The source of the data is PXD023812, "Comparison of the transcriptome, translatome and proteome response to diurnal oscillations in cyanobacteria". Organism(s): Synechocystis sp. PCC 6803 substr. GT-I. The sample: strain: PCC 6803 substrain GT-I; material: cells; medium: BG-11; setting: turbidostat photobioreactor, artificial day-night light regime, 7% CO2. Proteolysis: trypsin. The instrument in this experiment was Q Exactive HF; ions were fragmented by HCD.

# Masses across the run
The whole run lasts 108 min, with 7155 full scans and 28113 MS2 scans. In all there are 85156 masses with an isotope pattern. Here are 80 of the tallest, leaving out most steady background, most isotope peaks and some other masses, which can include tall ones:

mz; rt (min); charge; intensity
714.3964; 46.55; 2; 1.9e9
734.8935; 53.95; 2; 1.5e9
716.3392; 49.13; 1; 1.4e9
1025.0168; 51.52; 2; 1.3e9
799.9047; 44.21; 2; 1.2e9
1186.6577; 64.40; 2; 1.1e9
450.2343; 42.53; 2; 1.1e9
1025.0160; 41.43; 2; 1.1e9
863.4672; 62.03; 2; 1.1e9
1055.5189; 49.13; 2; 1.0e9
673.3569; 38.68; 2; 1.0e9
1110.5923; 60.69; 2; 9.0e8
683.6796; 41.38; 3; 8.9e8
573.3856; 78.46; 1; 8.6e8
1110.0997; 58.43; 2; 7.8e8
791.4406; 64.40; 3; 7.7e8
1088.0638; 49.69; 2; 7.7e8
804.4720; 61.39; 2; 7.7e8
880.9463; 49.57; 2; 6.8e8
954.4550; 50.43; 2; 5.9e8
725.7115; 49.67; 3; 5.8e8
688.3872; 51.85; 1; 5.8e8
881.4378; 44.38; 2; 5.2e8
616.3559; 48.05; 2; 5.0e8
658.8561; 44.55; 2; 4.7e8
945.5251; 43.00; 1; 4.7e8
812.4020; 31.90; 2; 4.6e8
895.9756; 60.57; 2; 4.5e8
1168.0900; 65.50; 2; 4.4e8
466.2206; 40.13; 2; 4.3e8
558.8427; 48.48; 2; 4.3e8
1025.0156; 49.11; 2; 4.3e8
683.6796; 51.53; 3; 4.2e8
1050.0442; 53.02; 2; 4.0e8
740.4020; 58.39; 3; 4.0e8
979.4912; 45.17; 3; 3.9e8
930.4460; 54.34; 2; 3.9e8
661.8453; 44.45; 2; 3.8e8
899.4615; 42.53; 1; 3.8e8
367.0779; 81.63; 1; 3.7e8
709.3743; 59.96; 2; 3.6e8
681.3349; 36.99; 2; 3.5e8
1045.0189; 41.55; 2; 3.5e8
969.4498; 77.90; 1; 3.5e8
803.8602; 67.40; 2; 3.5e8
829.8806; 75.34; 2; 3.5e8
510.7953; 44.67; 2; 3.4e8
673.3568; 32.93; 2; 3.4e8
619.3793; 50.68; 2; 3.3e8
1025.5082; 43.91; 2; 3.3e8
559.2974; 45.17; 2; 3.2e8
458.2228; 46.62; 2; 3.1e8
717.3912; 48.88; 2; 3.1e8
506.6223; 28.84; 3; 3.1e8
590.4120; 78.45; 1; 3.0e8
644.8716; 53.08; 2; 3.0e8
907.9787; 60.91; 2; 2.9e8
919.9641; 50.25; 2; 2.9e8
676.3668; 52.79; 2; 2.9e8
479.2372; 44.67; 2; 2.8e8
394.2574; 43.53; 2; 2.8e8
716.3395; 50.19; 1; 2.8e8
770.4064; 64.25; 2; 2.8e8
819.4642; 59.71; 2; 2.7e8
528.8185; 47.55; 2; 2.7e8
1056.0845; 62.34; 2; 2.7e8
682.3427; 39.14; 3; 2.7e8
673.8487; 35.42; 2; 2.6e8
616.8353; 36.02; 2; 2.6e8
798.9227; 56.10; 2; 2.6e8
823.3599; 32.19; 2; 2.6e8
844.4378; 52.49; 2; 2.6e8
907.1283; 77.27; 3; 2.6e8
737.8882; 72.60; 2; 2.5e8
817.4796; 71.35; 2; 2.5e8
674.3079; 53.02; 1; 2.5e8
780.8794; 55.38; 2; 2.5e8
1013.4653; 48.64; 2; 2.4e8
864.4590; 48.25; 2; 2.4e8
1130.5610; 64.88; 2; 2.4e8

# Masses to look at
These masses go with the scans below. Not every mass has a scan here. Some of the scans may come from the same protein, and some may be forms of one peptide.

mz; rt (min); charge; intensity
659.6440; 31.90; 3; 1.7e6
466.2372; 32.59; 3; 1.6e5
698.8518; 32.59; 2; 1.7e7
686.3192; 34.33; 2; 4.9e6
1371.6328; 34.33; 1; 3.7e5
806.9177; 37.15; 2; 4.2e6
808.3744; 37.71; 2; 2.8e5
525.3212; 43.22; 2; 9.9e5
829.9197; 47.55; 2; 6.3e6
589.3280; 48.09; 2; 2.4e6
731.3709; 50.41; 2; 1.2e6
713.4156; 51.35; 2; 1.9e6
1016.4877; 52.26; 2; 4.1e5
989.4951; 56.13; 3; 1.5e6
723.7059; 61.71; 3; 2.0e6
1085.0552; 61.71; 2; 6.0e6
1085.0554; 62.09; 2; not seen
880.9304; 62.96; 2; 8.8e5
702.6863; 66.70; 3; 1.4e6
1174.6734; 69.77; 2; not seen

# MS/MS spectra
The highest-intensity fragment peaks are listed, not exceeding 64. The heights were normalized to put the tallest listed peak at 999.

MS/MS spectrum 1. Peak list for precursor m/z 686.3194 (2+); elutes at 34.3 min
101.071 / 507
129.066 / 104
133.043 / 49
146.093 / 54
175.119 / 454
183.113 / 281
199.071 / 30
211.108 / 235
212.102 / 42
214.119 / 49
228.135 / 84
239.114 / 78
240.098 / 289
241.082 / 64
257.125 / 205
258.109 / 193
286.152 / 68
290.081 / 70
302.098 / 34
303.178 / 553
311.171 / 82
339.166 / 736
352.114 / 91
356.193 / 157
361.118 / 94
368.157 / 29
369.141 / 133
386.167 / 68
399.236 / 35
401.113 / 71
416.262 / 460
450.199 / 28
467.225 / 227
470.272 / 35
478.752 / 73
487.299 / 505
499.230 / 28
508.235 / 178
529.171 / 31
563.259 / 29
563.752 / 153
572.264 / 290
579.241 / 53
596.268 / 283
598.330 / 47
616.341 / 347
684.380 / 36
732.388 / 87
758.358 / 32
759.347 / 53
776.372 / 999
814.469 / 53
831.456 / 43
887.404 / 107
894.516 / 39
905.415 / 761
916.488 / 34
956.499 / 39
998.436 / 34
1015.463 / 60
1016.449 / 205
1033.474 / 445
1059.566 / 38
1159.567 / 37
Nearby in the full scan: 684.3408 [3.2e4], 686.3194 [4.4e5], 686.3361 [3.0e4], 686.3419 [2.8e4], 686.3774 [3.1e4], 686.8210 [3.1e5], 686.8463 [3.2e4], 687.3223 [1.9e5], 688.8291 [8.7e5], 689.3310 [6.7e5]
Fragment assignments: 175.119 [y1+ +R], 303.178 [y2+ +Q], 416.262 [y3+ +L], 487.299 [y4+ +A], 616.341 [y5+ +E], 776.372 [y6+ +C[Carbamidomethyl]], 905.415 [y7+ +E], 1033.474 [y8+ +Q], 211.108 [b2+ +[Gln->pyro-Glu]-QV], 339.166 [b3+ +Q], 467.225 [b4+ +Q], 596.268 [b5+ +E], 286.152 [y2-NH3+], 399.236 [y3-NH3+], 470.272 [y4-NH3+], 598.330 [y5-H2O+], 758.358 [y6-H2O+], 759.347 [y6-NH3+], 887.404 [y7-H2O+], 1015.463 [y8-H2O+], 1016.449 [y8-NH3+], 508.235 [y8-H2O++], 572.264 [y9-H2O++], 450.199 [b4-NH3+], 579.241 [b5-NH3+], 183.113 [a2+], 311.171 [a3+], 228.135 [int(VQ)], 240.098 [int(QE-H2O)], 257.125 [int(QQ)], 258.109 [int(QE)], 290.081 [int(EC[Carbamidomethyl])], 356.193 [int(VQQ)], 361.118 [int(C[Carbamidomethyl]EA)], 368.157 [int(QQE-H2O)], 386.167 [int(QQE)], 101.071 [imm. Q], 133.043 [imm. C(cam)]
ID: [Gln->pyro-Glu]-QVQQEC[Carbamidomethyl]EALQR
Est. probability: 99%
Other contenders: none found
From: Slr0848 protein (slr0848, Q55436)

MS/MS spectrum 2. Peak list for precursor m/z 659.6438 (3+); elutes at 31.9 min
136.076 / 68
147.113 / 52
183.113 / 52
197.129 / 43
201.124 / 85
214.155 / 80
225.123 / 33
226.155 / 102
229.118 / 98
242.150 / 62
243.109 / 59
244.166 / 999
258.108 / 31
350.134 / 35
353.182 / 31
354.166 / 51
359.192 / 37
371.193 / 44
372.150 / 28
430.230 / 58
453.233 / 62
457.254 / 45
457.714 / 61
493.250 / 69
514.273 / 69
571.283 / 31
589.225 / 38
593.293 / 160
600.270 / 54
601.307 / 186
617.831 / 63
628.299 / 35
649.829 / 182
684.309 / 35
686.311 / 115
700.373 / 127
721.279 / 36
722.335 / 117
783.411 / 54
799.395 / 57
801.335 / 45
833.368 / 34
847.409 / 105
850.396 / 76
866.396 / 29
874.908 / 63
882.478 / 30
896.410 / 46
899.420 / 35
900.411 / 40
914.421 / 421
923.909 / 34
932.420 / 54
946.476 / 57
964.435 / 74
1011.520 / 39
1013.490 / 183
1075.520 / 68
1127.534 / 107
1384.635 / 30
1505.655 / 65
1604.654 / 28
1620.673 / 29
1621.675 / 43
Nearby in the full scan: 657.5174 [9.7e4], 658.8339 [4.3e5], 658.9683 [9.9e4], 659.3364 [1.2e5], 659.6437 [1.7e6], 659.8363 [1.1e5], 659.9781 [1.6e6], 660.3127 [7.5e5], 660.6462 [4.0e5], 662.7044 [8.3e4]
Fragment assignments: 147.113 [y1+ +K], 244.166 [y2+ +P], 359.192 [y3+ +D], 430.230 [y4+ +A], 593.293 [y5+ +Y], 722.335 [y6+ +E], 850.396 [y7+ +Q], 964.435 [y8+ +N], 874.908 [y15++], 932.420 [y16++ +D], 229.118 [b2+ +LD], 799.395 [b7+], 914.421 [b8+ +D], 457.714 [b8++], 1013.490 [b9+ +V], 1127.534 [b10+ +N], 628.299 [b11++ +Q], 1384.635 [b12+ +E], 226.155 [y2-H2O+], 833.368 [y7-NH3+], 866.396 [y15-NH3++], 923.909 [y16-NH3++], 896.410 [b8-H2O+], 684.309 [b12-NH3++], 201.124 [a2+], 243.109 [int(NQ)], 258.108 [int(QE)], 350.134 [int(YAD)], 372.150 [int(NQE)], 136.076 [imm. Y]
ID: LDGDRLEDVNQEYADPK
Est. probability: 99%
Other contenders: none found
From: Tyrosine--tRNA ligase (tyrS, P73141)
Probably mixed in: QLEVM[Oxidation]VSGPGAGR (2+), giving 242.150 [b2+], 371.193 [b3+], 457.254 [y5+], 514.273 [y6+], 601.307 [y7+], 700.373 [y8+], 847.409 [y9+], 946.476 [y10+], 1075.520 [y11+]

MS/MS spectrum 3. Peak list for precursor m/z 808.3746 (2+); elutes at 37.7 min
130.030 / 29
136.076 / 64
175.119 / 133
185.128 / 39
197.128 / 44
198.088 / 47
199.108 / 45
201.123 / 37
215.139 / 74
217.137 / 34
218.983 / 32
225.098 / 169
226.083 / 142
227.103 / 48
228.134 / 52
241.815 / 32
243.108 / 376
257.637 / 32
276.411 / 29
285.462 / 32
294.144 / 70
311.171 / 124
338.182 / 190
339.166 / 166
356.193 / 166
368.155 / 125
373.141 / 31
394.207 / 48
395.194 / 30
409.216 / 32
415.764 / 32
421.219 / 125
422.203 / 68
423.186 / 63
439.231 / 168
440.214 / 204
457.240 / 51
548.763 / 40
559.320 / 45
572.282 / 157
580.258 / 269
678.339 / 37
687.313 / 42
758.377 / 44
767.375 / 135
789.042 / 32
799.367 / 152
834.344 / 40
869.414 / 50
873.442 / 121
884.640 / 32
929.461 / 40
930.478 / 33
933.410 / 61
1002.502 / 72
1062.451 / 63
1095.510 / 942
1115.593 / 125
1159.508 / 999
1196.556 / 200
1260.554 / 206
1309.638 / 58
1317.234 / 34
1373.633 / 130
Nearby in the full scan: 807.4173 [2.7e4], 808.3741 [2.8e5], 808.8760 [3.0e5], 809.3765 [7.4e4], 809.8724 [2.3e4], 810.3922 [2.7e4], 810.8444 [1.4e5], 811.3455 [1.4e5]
Fragment assignments: 175.119 [y1+ +R], 409.216 [y3+ +YA], 572.282 [y4+ +Y], 687.313 [y5+ +D], 834.344 [y6+ +M[Oxidation]], 933.410 [y7+ +V], 1062.451 [y8+ +E], 1159.508 [y9+ +P], 580.258 [y9++], 1260.554 [y10+ +T], 1373.633 [y11+ +L], 243.108 [b2+ +QN], 356.193 [b3+ +L], 457.240 [b4+ +T], 869.414 [y7-CH4SO+], 1095.510 [y9-CH4SO+], 1196.556 [y10-CH4SO+], 1309.638 [y11-CH4SO+], 225.098 [b2-H2O+], 226.083 [b2-NH3+], 338.182 [b3-H2O+], 339.166 [b3-NH3+], 439.231 [b4-H2O+], 440.214 [b4-NH3+], 799.367 [parent-H2O++], 197.128 [int(LT-H2O)], 199.108 [int(TP)], 215.139 [int(LT)], 227.103 [int(PE)], 228.134 [int(NL)], 136.076 [imm. Y]
ID: QNLTPEVM[Oxidation]DYYAR
Est. probability: 99%
Other contenders: none found
From: Sll1305 protein (sll1305, P73598)

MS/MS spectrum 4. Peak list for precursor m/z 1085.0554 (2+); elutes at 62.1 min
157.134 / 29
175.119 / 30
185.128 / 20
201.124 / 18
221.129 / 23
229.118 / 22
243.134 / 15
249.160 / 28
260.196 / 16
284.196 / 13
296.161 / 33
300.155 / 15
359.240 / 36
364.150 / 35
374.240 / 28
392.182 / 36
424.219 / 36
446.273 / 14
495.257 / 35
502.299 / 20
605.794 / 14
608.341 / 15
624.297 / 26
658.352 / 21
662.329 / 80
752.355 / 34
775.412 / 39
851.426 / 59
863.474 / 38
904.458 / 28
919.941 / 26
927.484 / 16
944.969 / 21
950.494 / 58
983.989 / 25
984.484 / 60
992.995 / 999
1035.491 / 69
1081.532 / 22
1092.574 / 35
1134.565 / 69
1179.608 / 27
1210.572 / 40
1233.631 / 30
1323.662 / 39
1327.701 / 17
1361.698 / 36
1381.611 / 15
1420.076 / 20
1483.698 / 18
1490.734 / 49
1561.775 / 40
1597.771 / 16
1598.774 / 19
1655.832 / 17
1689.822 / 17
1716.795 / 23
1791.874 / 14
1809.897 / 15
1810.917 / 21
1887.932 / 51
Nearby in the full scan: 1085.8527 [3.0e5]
Fragment assignments: 260.196 [y2+ +LK], 374.240 [y3+ +N], 502.299 [y4+ +Q], 662.329 [y5+ +C[Carbamidomethyl]], 775.412 [y6+ +I], 904.458 [y7+ +E], 1035.491 [y8+ +M], 1134.565 [y9+ +V], 1233.631 [y10+ +V], 1361.698 [y11+ +Q], 1490.734 [y12+ +E], 1561.775 [y13+ +A], 1689.822 [y14+ +Q], 1887.932 [y16+ +PT], 992.995 [y17++ +P], 185.128 [b2+ +AL], 608.341 [b6+], 983.989 [y17-H2O++], 984.484 [y17-NH3++], 157.134 [a2+], 243.134 [int(EI)], 296.161 [int(PPT)], 424.219 [int(PPTQ)], 495.257 [int(PPTQA)], 624.297 [int(PPTQAE)]
ID: ALPPTQAEQVVMEIC[Carbamidomethyl]QNLK
Est. probability: 99%
Other contenders: none found
From: Slr1342 protein (slr1342, P74079)

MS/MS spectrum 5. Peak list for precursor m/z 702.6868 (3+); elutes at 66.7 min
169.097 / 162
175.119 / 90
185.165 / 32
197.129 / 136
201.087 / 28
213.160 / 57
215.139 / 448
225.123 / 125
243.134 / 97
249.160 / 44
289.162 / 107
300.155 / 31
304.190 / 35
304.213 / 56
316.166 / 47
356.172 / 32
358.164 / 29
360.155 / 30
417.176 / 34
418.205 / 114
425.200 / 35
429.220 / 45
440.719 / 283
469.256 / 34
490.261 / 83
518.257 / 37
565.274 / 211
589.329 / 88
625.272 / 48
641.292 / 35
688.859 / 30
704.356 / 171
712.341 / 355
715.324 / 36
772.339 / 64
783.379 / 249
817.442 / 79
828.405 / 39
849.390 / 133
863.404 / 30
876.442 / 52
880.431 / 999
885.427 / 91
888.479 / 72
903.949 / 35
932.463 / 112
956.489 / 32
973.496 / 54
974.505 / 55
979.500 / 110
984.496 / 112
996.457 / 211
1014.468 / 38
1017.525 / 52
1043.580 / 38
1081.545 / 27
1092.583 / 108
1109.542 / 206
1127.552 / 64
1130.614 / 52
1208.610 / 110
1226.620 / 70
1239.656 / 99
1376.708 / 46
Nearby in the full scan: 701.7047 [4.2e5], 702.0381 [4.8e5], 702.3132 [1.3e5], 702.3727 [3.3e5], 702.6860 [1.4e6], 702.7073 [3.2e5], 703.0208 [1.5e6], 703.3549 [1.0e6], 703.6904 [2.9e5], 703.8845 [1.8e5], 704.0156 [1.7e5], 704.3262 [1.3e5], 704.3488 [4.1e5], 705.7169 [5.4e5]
Fragment assignments: 175.119 [y1+ +R], 289.162 [y3+ +GG], 418.205 [y4+ +E], 565.274 [y5+ +F], 712.341 [y6+ +F], 783.379 [y7+ +A], 880.431 [y8+ +P], 440.719 [y8++], 979.500 [y9+ +V], 1092.583 [y10+ +L], 1239.656 [y11+ +F], 1376.708 [y12+ +H], 688.859 [y12++], 903.949 [y16++], 932.463 [y17++ +G], 243.134 [b2+ +EL], 300.155 [b3+ +G], 1014.468 [b9+], 1127.552 [b10+ +L], 1226.620 [b11+ +V], 863.404 [y8-NH3+], 225.123 [b2-H2O+], 641.292 [b6-H2O+], 849.390 [b8-H2O+], 425.200 [b8-H2O++], 996.457 [b9-H2O+], 1109.542 [b10-H2O+], 1208.610 [b11-H2O+], 215.139 [a2+], 169.097 [int(PA)], 197.129 [int(VP)], 316.166 [int(PAF)], 356.172 [int(AHF)], 360.155 [int(PFD)], 417.176 [int(GPFD)], 469.256 [int(AHFL)], 715.324 [int(PFDAHF)]
ID: ELGPFDAHFLVPAFFEGGR
Est. probability: 99%
Other contenders: none found
From: Slr1342 protein (slr1342, P74079)
Probably mixed in: VLLQEFDQLEALDVSLDR (3+), giving 213.160 [b2+], 490.261 [y4+], 589.329 [y5+], 704.356 [y6+], 817.442 [y7+], 888.479 [y8+], 973.496 [b8+], 1017.525 [y9+]

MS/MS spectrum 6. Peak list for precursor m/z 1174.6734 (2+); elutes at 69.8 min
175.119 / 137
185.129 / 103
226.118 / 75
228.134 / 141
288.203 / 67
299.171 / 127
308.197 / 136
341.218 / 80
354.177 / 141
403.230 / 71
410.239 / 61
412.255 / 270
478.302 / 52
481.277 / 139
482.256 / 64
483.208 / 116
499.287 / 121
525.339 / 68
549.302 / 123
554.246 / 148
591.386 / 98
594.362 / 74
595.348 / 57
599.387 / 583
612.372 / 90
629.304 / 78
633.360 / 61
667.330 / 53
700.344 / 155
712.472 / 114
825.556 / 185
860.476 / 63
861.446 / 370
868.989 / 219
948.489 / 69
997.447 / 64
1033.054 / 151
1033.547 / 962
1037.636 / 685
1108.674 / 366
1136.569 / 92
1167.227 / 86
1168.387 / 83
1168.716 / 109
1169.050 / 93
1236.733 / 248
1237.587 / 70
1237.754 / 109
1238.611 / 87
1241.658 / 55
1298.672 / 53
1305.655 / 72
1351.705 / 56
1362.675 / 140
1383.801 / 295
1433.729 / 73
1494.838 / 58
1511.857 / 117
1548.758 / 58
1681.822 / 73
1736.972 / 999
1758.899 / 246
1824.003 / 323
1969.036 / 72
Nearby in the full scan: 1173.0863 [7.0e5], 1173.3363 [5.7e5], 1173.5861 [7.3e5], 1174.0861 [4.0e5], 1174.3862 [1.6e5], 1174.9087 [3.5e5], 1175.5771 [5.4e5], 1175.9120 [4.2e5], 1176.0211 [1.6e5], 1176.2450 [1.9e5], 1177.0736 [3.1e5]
Fragment assignments: 175.119 [y1+ +R], 288.203 [y2+ +L], 599.387 [y5+ +PTI], 712.472 [y6+ +L], 825.556 [y7+ +L], 1037.636 [y9+ +PD], 1108.674 [y10+ +A], 1236.733 [y11+ +Q], 1383.801 [y12+ +F], 1511.857 [y13+ +Q], 1736.972 [y15+ +PQ], 868.989 [y15++], 1824.003 [y16+ +S], 185.129 [b2+ +IA], 412.255 [b4+ +IN], 525.339 [b5+ +L], 612.372 [b6+ +S], 1494.838 [y13-NH3+], 860.476 [y15-NH3++], 594.362 [b6-H2O+], 595.348 [b6-NH3+], 226.118 [int(PQ)], 228.134 [int(IN)], 299.171 [int(AIN)], 341.218 [int(INL)], 354.177 [int(PQQ)], 629.304 [int(PQQFQ)], 700.344 [int(PQQFQA)]
ID: IAINLSPQQFQAPDLLPTILR
Est. probability: 98%
Other contenders: none found
From: Uncharacterized protein sll1895 (sll1895, P74101)

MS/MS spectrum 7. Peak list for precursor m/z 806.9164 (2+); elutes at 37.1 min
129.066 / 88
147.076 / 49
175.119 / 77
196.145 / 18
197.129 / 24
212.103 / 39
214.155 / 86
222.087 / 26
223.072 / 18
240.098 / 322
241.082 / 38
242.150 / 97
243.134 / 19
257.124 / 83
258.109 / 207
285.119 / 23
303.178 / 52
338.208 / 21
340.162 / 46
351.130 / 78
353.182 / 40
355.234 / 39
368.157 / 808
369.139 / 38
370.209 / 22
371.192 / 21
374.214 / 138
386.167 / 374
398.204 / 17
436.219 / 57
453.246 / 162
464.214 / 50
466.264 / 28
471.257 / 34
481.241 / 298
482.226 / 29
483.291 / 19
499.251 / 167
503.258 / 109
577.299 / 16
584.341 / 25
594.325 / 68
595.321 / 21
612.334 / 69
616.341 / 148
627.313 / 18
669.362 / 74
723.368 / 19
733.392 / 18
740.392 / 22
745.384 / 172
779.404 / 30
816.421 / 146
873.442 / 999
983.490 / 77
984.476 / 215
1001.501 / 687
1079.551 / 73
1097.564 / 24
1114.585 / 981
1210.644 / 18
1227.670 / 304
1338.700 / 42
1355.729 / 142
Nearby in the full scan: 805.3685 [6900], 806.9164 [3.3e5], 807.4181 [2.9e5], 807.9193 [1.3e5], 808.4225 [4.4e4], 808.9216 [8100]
Fragment assignments: 175.119 [y1+ +R], 303.178 [y2+ +Q], 374.214 [y3+ +A], 503.258 [y4+ +E], 616.341 [y5+ +L], 745.384 [y6+ +E], 816.421 [y7+ +A], 873.442 [y8+ +G], 1001.501 [y9+ +Q], 1114.585 [y10+ +L], 1227.670 [y11+ +I], 1355.729 [y12+ +Q], 258.109 [b2+ +EQ], 386.167 [b3+ +Q], 499.251 [b4+ +I], 612.334 [b5+ +L], 740.392 [b6+ +Q], 983.490 [y9-H2O+], 984.476 [y9-NH3+], 1097.564 [y10-NH3+], 1210.644 [y11-NH3+], 1338.700 [y12-NH3+], 669.362 [y12-H2O++], 733.392 [y13-H2O++], 240.098 [b2-H2O+], 241.082 [b2-NH3+], 368.157 [b3-H2O+], 369.139 [b3-NH3+], 481.241 [b4-H2O+], 482.226 [b4-NH3+], 594.325 [b5-H2O+], 723.368 [b6-NH3+], 779.404 [b7-H2O+], 471.257 [a4+], 584.341 [a5+], 129.066 [int(GA)], 214.155 [int(QI-CO)], 242.150 [int(QI)], 243.134 [int(EL)], 257.124 [int(QQ)], 355.234 [int(QIL)], 370.209 [int(QQI)], 371.192 [int(GAEL)], 483.291 [int(QQIL)]
ID: EQQILQGAELEAQR
Est. probability: 99%
Other contenders: none found
From: Slr0848 protein (slr0848, Q55436)

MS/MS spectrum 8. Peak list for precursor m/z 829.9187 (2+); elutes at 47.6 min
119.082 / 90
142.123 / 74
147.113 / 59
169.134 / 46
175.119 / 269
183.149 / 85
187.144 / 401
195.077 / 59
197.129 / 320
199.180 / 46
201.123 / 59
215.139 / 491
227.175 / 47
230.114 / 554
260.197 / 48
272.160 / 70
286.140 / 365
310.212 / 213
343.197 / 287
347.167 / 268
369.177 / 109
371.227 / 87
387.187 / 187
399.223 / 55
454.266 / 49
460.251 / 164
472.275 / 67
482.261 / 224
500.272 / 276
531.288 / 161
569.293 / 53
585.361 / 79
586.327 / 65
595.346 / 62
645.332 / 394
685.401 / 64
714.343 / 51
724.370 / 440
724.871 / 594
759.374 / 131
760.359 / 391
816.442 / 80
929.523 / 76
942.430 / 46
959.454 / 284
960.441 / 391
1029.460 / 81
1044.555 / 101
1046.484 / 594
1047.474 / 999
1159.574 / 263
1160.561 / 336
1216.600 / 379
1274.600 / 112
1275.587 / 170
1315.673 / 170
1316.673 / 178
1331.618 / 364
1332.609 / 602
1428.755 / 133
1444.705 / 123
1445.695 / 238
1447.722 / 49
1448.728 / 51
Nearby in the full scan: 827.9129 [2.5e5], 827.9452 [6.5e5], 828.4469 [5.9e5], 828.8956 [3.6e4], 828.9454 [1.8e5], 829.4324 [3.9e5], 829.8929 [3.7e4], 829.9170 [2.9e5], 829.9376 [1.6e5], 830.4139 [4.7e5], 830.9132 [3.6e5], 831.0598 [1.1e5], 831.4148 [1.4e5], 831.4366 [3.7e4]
Fragment assignments: 175.119 [y1+ +R], 347.167 [y3+ +GD], 460.251 [y4+ +L], 531.288 [y5+ +A], 645.332 [y6+ +N], 759.374 [y7+ +N], 959.454 [y9+ +EA], 1046.484 [y10+ +S], 1159.574 [y11+ +L], 1274.600 [y12+ +D], 1331.618 [y13+ +G], 1444.705 [y14+ +L], 215.139 [b2+ +IT], 500.272 [b5+ +LGD], 942.430 [y9-NH3+], 1029.460 [y10-NH3+], 714.343 [y14-NH3++], 197.129 [b2-H2O+], 310.212 [b3-H2O+], 482.261 [b5-H2O+], 595.346 [b6-H2O+], 187.144 [a2+], 472.275 [a5+], 272.160 [int(TLG)], 286.140 [int(LGD)], 387.187 [int(TLGD)], 399.223 [int(LGDL)]
ID: ITLGDLSEANNALGDR
Est. probability: 99%
Other contenders: none found
From: Slr1342 protein (slr1342, P74079)
Probably mixed in: TQLVGDDLMVTNPVR (2+), giving 230.114 [b2+], 343.197 [b3+], 586.327 [y5+], 685.401 [y6+], 816.442 [y7+], 929.523 [y8+], 1044.555 [y9+], 1216.600 [y11+], 1315.673 [y12+], 1428.755 [y13+]

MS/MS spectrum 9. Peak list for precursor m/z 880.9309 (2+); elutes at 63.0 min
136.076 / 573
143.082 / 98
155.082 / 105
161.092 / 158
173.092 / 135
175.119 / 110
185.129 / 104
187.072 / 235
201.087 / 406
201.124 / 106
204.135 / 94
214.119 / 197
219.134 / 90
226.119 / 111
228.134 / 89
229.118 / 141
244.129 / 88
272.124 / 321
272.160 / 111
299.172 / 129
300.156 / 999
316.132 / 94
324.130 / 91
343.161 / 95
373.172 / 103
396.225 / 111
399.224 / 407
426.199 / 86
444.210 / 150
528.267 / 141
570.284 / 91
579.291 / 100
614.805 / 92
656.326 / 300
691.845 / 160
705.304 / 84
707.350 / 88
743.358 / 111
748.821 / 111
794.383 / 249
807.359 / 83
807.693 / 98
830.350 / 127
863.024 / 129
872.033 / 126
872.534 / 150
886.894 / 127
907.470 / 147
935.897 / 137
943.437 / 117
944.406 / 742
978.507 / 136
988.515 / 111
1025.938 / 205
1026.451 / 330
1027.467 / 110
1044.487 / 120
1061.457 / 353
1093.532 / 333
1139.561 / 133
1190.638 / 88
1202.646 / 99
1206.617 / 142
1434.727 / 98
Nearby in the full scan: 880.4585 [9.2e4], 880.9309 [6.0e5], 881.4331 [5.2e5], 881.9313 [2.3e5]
Fragment assignments: 161.092 [y2+ +AA], 187.072 [b2+ +DA], 300.156 [b3+ +L], 399.224 [b4+ +V], 528.267 [b5+ +E], 656.326 [b6+ +Q], 743.358 [b7+ +S], 943.437 [b9+ +AE], 1044.487 [b10+ +T], 143.082 [y2-H2O+], 272.124 [y3-H2O+], 343.161 [y4-H2O+], 1027.467 [b10-NH3+], 1139.561 [b11-H2O+], 272.160 [a3+], 226.119 [int(ATA-H2O)], 244.129 [int(ATA)], 373.172 [int(TAAE)], 444.210 [int(VEQS)]
ID: DALVEQSAETIATAAEAA
Est. probability: 99%
Other contenders: none found
From: Ssr2062 protein (ssr2062, P73494)

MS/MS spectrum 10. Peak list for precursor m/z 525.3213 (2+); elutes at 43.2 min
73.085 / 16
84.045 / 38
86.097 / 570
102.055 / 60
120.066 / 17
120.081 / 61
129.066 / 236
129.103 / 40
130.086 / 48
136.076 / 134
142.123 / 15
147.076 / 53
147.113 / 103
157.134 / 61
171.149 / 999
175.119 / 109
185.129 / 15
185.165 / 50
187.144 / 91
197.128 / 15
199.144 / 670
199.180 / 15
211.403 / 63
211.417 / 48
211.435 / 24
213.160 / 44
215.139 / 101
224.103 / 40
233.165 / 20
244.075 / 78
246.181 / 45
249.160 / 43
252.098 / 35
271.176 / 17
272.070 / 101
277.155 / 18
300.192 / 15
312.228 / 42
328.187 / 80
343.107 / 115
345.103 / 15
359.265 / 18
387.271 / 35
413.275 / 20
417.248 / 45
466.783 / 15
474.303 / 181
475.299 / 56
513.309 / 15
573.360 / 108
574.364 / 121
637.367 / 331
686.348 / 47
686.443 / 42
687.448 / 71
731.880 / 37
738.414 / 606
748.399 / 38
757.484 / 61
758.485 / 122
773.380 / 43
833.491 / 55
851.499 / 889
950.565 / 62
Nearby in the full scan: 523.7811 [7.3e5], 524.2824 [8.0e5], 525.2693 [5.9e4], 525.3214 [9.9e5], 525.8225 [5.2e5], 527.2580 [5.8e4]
Fragment assignments: 175.119 [y1+ +R], 387.271 [y3+ +VL], 474.303 [y4+ +S], 637.367 [y5+ +Y], 738.414 [y6+ +T], 851.499 [y7+ +L], 950.565 [y8+ +V], 199.144 [b2+ +VV], 312.228 [b3+ +L], 413.275 [b4+ +T], 271.176 [y2-NH3+], 833.491 [y7-H2O+], 417.248 [y7-H2O++], 466.783 [y8-H2O++], 171.149 [a2+], 185.165 [int(VL-CO)], 187.144 [int(LT-CO)], 197.128 [int(LT-H2O)], 213.160 [int(VL)], 215.139 [int(LT)], 300.192 [int(SVL)], 86.097 [imm. L/I], 136.076 [imm. Y]
ID: VVLTYSVLR
Est. probability: 99%
Other contenders: none found
From: Sll1507 protein (sll1507, P72989)

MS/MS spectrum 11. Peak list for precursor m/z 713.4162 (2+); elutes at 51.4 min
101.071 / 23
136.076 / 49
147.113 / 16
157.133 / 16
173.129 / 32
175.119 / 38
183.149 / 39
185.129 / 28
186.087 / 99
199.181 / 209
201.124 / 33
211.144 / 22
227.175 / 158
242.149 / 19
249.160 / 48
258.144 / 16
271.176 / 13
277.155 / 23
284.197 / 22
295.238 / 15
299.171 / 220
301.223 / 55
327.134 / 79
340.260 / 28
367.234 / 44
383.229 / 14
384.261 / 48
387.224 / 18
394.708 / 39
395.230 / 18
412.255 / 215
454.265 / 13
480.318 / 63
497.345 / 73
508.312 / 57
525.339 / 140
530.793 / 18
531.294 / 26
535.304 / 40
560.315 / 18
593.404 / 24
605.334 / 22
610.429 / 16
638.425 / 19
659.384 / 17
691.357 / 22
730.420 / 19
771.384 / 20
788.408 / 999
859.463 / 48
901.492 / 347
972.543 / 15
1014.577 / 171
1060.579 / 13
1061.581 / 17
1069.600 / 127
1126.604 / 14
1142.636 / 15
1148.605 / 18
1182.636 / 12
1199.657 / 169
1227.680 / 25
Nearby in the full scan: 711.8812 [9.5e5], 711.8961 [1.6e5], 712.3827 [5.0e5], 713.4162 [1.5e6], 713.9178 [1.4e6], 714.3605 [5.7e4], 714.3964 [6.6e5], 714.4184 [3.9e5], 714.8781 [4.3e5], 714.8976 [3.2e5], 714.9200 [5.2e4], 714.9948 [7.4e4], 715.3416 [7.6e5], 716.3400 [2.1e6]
Fragment assignments: 175.119 [y1+ +R], 691.357 [y6+], 788.408 [y7+ +P], 394.708 [y7++], 901.492 [y8+ +I], 1014.577 [y9+ +I], 1142.636 [y10+ +Q], 1199.657 [y11+ +G], 227.175 [b2+ +LL], 284.197 [b3+ +G], 412.255 [b4+ +Q], 525.339 [b5+ +I], 638.425 [b6+ +I], 771.384 [y7-NH3+], 1182.636 [y11-NH3+], 395.230 [b4-NH3+], 508.312 [b5-NH3+], 199.181 [a2+], 384.261 [a4+], 497.345 [a5+], 610.429 [a6+], 173.129 [int(SL-CO)], 183.149 [int(IP-CO)], 186.087 [int(GQ)], 201.124 [int(SL)], 211.144 [int(IP)], 242.149 [int(QI)], 299.171 [int(LGQ)], 101.071 [imm. Q]
ID: LLGQIIPGC[Carbamidomethyl]SLVR
Est. probability: 99%
Other contenders: none found
From: Slr1342 protein (slr1342, P74079)

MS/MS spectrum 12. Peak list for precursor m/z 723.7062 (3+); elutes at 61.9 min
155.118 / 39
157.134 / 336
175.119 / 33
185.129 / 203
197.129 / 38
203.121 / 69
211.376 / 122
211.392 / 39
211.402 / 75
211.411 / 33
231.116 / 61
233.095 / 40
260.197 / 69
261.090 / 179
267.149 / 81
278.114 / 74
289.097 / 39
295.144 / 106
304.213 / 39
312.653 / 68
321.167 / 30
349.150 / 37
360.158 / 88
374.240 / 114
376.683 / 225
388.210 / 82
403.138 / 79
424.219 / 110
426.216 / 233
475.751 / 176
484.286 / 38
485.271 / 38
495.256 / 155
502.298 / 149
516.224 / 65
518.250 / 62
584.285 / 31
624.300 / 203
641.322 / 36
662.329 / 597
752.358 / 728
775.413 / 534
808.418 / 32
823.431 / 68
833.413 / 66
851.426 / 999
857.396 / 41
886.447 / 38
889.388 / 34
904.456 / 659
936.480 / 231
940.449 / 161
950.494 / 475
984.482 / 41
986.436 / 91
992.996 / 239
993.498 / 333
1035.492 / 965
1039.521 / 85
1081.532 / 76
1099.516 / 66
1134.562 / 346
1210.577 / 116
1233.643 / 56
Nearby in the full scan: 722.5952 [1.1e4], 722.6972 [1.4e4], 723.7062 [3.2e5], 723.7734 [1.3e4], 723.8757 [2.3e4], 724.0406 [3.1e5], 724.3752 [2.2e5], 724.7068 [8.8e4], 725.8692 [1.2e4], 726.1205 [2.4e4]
Same neutral mass as scan 4, at another charge and at about the same time. The peaks in common include that scan's y4+, y5+, y6+, y7+, y8+, y9+, y10+ and y17++.
Fragment assignments: 260.197 [y2+ +LK], 374.240 [y3+ +N], 502.298 [y4+ +Q], 662.329 [y5+ +C[Carbamidomethyl]], 775.413 [y6+ +I], 388.210 [y6++], 904.456 [y7+ +E], 1035.492 [y8+ +M], 518.250 [y8++], 1134.562 [y9+ +V], 1233.643 [y10+ +V], 992.996 [y17++], 185.129 [b2+ +AL], 808.418 [b8+], 936.480 [b9+ +Q], 484.286 [y4-H2O+], 485.271 [y4-NH3+], 886.447 [y7-H2O+], 984.482 [y17-NH3++], 157.134 [a2+], 203.121 [int(VM-CO)], 231.116 [int(VM)], 233.095 [int(ME-CO)], 261.090 [int(ME)], 289.097 [int(C[Carbamidomethyl]Q)], 360.158 [int(VME)], 403.138 [int(C[Carbamidomethyl]QN)], 424.219 [int(PPTQ)], 495.256 [int(PPTQA)], 516.224 [int(IC[Carbamidomethyl]QN)], 624.300 [int(PPTQAE)], 993.498 [y17++ 13C]
ID: ALPPTQAEQVVMEIC[Carbamidomethyl]QNLK
Est. probability: 99%
Other contenders: none found
From: Slr1342 protein (slr1342, P74079)

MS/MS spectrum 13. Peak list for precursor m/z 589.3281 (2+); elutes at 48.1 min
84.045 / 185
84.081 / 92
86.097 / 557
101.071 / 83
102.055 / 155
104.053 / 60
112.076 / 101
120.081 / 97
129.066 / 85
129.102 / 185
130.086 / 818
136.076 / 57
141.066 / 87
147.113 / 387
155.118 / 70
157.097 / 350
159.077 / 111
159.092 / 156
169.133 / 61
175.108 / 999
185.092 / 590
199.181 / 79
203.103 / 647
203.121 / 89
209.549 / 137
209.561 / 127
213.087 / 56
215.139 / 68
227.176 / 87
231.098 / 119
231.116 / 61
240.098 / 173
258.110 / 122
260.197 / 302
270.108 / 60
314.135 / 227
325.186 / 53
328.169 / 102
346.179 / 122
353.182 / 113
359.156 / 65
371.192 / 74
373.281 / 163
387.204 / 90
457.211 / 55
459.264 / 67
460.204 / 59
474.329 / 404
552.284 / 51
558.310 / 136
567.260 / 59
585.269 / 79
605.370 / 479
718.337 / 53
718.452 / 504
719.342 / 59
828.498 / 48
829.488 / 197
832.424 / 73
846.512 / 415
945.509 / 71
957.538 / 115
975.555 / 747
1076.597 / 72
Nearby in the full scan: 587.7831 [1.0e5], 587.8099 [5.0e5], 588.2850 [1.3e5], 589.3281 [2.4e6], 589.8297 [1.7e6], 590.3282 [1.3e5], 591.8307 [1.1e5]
Fragment assignments: 147.113 [y1+ +K], 260.197 [y2+ +L], 373.281 [y3+ +L], 474.329 [y4+ +T], 605.370 [y5+ +M], 718.452 [y6+ +L], 846.512 [y7+ +Q], 975.555 [y8+ +E], 1076.597 [y9+ +T], 203.103 [b2+ +TT], 460.204 [b4+ +EQ], 129.102 [y1-H2O+], 130.086 [y1-NH3+], 828.498 [y7-H2O+], 829.488 [y7-NH3+], 957.538 [y8-H2O+], 185.092 [b2-H2O+], 314.135 [b3-H2O+], 175.108 [a2+], 199.181 [int(LL-CO)], 213.087 [int(TE-H2O)], 215.139 [int(TL)], 227.176 [int(LL)], 231.098 [int(TE)], 240.098 [int(EQ-H2O)], 258.110 [int(EQ)], 328.169 [int(LMT-H2O)], 346.179 [int(LMT)], 353.182 [int(EQL-H2O)], 359.156 [int(TEQ)], 371.192 [int(EQL)], 459.264 [int(LMTL)], 84.045 [imm. E-H2O], 84.081 [imm. K-NH3], 86.097 [imm. L/I], 101.071 [imm. Q], 102.055 [imm. E], 104.053 [imm. M]
ID: TTEQLMTLLK
Est. probability: 99%
Other contenders: none found
From: Slr1342 protein (slr1342, P74079)

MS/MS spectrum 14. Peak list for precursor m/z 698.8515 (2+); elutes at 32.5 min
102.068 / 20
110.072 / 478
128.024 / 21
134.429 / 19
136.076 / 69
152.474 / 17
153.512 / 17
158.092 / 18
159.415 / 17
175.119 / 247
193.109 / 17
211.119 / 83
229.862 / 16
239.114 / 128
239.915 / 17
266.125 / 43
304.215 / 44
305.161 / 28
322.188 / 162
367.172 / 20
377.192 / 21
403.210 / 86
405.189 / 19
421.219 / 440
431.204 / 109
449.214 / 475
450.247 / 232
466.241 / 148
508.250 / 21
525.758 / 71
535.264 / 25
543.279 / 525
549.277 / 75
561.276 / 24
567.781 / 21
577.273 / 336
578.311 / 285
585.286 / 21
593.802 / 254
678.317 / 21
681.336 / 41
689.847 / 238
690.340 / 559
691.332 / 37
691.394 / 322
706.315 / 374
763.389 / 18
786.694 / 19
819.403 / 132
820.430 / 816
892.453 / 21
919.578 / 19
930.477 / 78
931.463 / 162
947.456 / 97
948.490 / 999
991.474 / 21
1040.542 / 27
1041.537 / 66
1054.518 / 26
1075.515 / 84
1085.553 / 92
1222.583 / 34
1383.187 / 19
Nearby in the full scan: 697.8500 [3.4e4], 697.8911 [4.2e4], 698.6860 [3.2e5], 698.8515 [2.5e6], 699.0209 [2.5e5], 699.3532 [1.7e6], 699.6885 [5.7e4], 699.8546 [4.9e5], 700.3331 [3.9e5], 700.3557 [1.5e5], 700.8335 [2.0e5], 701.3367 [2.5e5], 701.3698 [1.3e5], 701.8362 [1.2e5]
Fragment assignments: 175.119 [y1+ +R], 322.188 [y2+ +F], 450.247 [y3+ +Q], 578.311 [y4+ +Q], 691.394 [y5+ +I], 820.430 [y6+ +E], 948.490 [y7+ +Q], 1085.553 [y8+ +H], 543.279 [y8++], 593.802 [y9++ +T], 449.214 [b4+], 577.273 [b5+ +Q], 706.315 [b6+ +E], 819.403 [b7+ +I], 947.456 [b8+ +Q], 1075.515 [b9+ +Q], 1222.583 [b10+ +F], 158.092 [y1-NH3+], 305.161 [y2-NH3+], 561.276 [y4-NH3+], 930.477 [y7-H2O+], 931.463 [y7-NH3+], 585.286 [y9-NH3++], 431.204 [b4-H2O+], 421.219 [a4+], 549.277 [a5+], 678.317 [a6+], 689.847 [parent-H2O++], 690.340 [parent-NH3++], 211.119 [int(TH-CO)], 239.114 [int(TH)], 266.125 [int(HQ)], 367.172 [int(THQ)], 466.241 [int(VTHQ)], 508.250 [int(HQEI)], 110.072 [imm. H]
ID: [Gln->pyro-Glu]-QVTHQEIQQFR
Est. probability: 99%
Other contenders: none found
From: Slr0848 protein (slr0848, Q55436)

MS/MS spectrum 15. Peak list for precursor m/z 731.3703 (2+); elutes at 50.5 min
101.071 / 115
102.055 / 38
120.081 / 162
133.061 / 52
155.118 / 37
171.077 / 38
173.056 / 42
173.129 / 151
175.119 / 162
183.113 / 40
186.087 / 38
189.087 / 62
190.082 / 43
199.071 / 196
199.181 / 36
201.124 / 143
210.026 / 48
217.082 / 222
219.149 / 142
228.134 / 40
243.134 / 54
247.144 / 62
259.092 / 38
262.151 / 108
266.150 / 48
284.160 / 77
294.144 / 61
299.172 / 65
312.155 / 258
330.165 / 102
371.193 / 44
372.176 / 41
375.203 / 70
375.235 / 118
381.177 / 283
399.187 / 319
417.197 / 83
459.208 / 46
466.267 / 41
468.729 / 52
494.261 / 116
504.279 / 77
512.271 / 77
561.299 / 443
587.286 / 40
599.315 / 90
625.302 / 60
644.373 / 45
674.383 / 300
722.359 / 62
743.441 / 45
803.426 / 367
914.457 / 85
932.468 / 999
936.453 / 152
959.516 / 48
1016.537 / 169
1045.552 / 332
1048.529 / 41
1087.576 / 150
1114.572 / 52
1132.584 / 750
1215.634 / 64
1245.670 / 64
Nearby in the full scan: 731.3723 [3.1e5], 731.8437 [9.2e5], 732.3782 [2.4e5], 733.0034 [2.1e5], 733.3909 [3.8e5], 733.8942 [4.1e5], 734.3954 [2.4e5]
Fragment assignments: 175.119 [y1+ +R], 262.151 [y2+ +S], 375.235 [y3+ +L], 504.279 [y4+ +E], 561.299 [y5+ +G], 674.383 [y6+ +L], 803.426 [y7+ +E], 932.468 [y8+ +E], 1045.552 [y9+ +I], 1132.584 [y10+ +S], 1245.670 [y11+ +I], 217.082 [b2+ +ES], 330.165 [b3+ +I], 417.197 [b4+ +S], 914.457 [y8-H2O+], 1114.572 [y10-H2O+], 199.071 [b2-H2O+], 312.155 [b3-H2O+], 399.187 [b4-H2O+], 512.271 [b5-H2O+], 102.055 [a1+], 189.087 [a2+], 173.129 [int(SI-CO)], 183.113 [int(SI-H2O)], 201.124 [int(SI)], 243.134 [int(IE)], 259.092 [int(EE)], 372.176 [int(IEE)], 459.208 [int(SIEE)]
ID: ESISIEELGELSR
Est. probability: 90%
Other contenders: none found
From: Sll1507 protein (sll1507, P72989)

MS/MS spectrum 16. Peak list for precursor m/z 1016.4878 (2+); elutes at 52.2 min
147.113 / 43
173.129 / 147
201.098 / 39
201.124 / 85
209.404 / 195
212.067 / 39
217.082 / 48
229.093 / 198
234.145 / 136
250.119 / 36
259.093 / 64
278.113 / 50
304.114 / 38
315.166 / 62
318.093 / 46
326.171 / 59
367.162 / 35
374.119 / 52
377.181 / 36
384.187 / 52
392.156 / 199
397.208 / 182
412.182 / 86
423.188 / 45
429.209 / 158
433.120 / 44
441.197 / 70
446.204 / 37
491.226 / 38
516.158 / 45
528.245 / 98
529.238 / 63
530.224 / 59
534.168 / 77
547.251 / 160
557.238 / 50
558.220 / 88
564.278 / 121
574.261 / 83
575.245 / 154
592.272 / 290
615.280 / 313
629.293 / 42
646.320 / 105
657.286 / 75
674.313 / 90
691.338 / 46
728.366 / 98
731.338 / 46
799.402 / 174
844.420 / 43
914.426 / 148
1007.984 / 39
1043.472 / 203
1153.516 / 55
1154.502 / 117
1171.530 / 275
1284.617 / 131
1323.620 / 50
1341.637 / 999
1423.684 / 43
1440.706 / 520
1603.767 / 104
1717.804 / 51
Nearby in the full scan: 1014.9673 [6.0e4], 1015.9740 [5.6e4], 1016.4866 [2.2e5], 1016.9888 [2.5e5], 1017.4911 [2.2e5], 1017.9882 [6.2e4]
Fragment assignments: 147.113 [y1+ +K], 234.145 [y2+ +S], 397.208 [y3+ +Y], 528.245 [y4+ +M], 615.280 [y5+ +S], 728.366 [y6+ +L], 799.402 [y7+ +A], 914.426 [y8+ +D], 1043.472 [y9+ +E], 1171.530 [y10+ +Q], 1284.617 [y11+ +L], 1341.637 [y12+ +G], 1440.706 [y13+ +V], 1603.767 [y14+ +Y], 1717.804 [y15+ +N], 201.124 [b2+ +SL], 315.166 [b3+ +N], 429.209 [b4+ +N], 592.272 [b5+ +Y], 691.338 [b6+ +V], 1153.516 [y10-H2O+], 1154.502 [y10-NH3+], 1323.620 [y12-H2O+], 1423.684 [y13-NH3+], 412.182 [b4-NH3+], 574.261 [b5-H2O+], 575.245 [b5-NH3+], 674.313 [b6-NH3+], 731.338 [b7-NH3+], 844.420 [b8-NH3+], 173.129 [a2+], 564.278 [a5+], 1007.984 [parent-NH3++], 201.098 [int(NN-CO)], 229.093 [int(NN)], 250.119 [int(NY-CO)], 278.113 [int(NY)], 377.181 [int(NYV)], 392.156 [int(NNY)], 491.226 [int(NNYV)]
ID: SLNNYVGLQEDALSMYSK
Est. probability: 99%
Other contenders: none found
From: Tyrosine--tRNA ligase (tyrS, P73141)

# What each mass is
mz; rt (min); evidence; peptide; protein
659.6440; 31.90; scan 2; LDGDRLEDVNQEYADPK; tyrS
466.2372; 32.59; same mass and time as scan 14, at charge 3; [Gln->pyro-Glu]-QVTHQEIQQFR; Slr0848 protein (Q55436)
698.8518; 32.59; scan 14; [Gln->pyro-Glu]-QVTHQEIQQFR; Slr0848 protein (Q55436)
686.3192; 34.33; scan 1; [Gln->pyro-Glu]-QVQQEC[Carbamidomethyl]EALQR; Slr0848 protein (Q55436)
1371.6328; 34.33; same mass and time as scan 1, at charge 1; [Gln->pyro-Glu]-QVQQEC[Carbamidomethyl]EALQR; Slr0848 protein (Q55436)
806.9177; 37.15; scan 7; EQQILQGAELEAQR; Slr0848 protein (Q55436)
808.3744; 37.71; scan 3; QNLTPEVM[Oxidation]DYYAR; Sll1305 protein (P73598)
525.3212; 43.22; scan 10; VVLTYSVLR; Sll1507 protein (P72989)
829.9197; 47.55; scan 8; ITLGDLSEANNALGDR; Slr1342 protein (P74079)
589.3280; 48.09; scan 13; TTEQLMTLLK; Slr1342 protein (P74079)
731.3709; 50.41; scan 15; ESISIEELGELSR; Sll1507 protein (P72989)
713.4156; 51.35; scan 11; LLGQIIPGC[Carbamidomethyl]SLVR; Slr1342 protein (P74079)
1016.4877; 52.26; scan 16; SLNNYVGLQEDALSMYSK; tyrS
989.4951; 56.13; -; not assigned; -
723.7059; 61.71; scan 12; ALPPTQAEQVVMEIC[Carbamidomethyl]QNLK; Slr1342 protein (P74079)
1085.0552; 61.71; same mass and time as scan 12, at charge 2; ALPPTQAEQVVMEIC[Carbamidomethyl]QNLK; Slr1342 protein (P74079)
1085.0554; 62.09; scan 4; ALPPTQAEQVVMEIC[Carbamidomethyl]QNLK; Slr1342 protein (P74079)
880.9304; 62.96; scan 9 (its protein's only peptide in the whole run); DALVEQSAETIATAAEAA; Ssr2062 protein (P73494) (rests on one peptide)
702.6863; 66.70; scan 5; ELGPFDAHFLVPAFFEGGR; Slr1342 protein (P74079)
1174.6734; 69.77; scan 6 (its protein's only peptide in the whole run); IAINLSPQQFQAPDLLPTILR; sll1895 (rests on one peptide)

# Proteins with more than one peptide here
- Scans 1, 7 and 14: 3 peptides of Slr0848 protein (slr0848, Q55436). These scans cover residues 82-95, 138-148 and 170-180 of its 277 residues.
- Scans 2 and 16: 2 peptides of Tyrosine--tRNA ligase (tyrS, P73141). These scans cover residues 240-257 and 369-385 of its 404 residues.
- Scans 4, 5, 8, 11, 12 and 13: 5 peptides of Slr1342 protein (slr1342, P74079). These scans cover residues 53-71, 106-124, 180-195, 278-287 and 394-406 of its 445 residues.
- Scans 10 and 15: 2 peptides of Sll1507 protein (sll1507, P72989). These scans cover residues 37-58 of its 181 residues.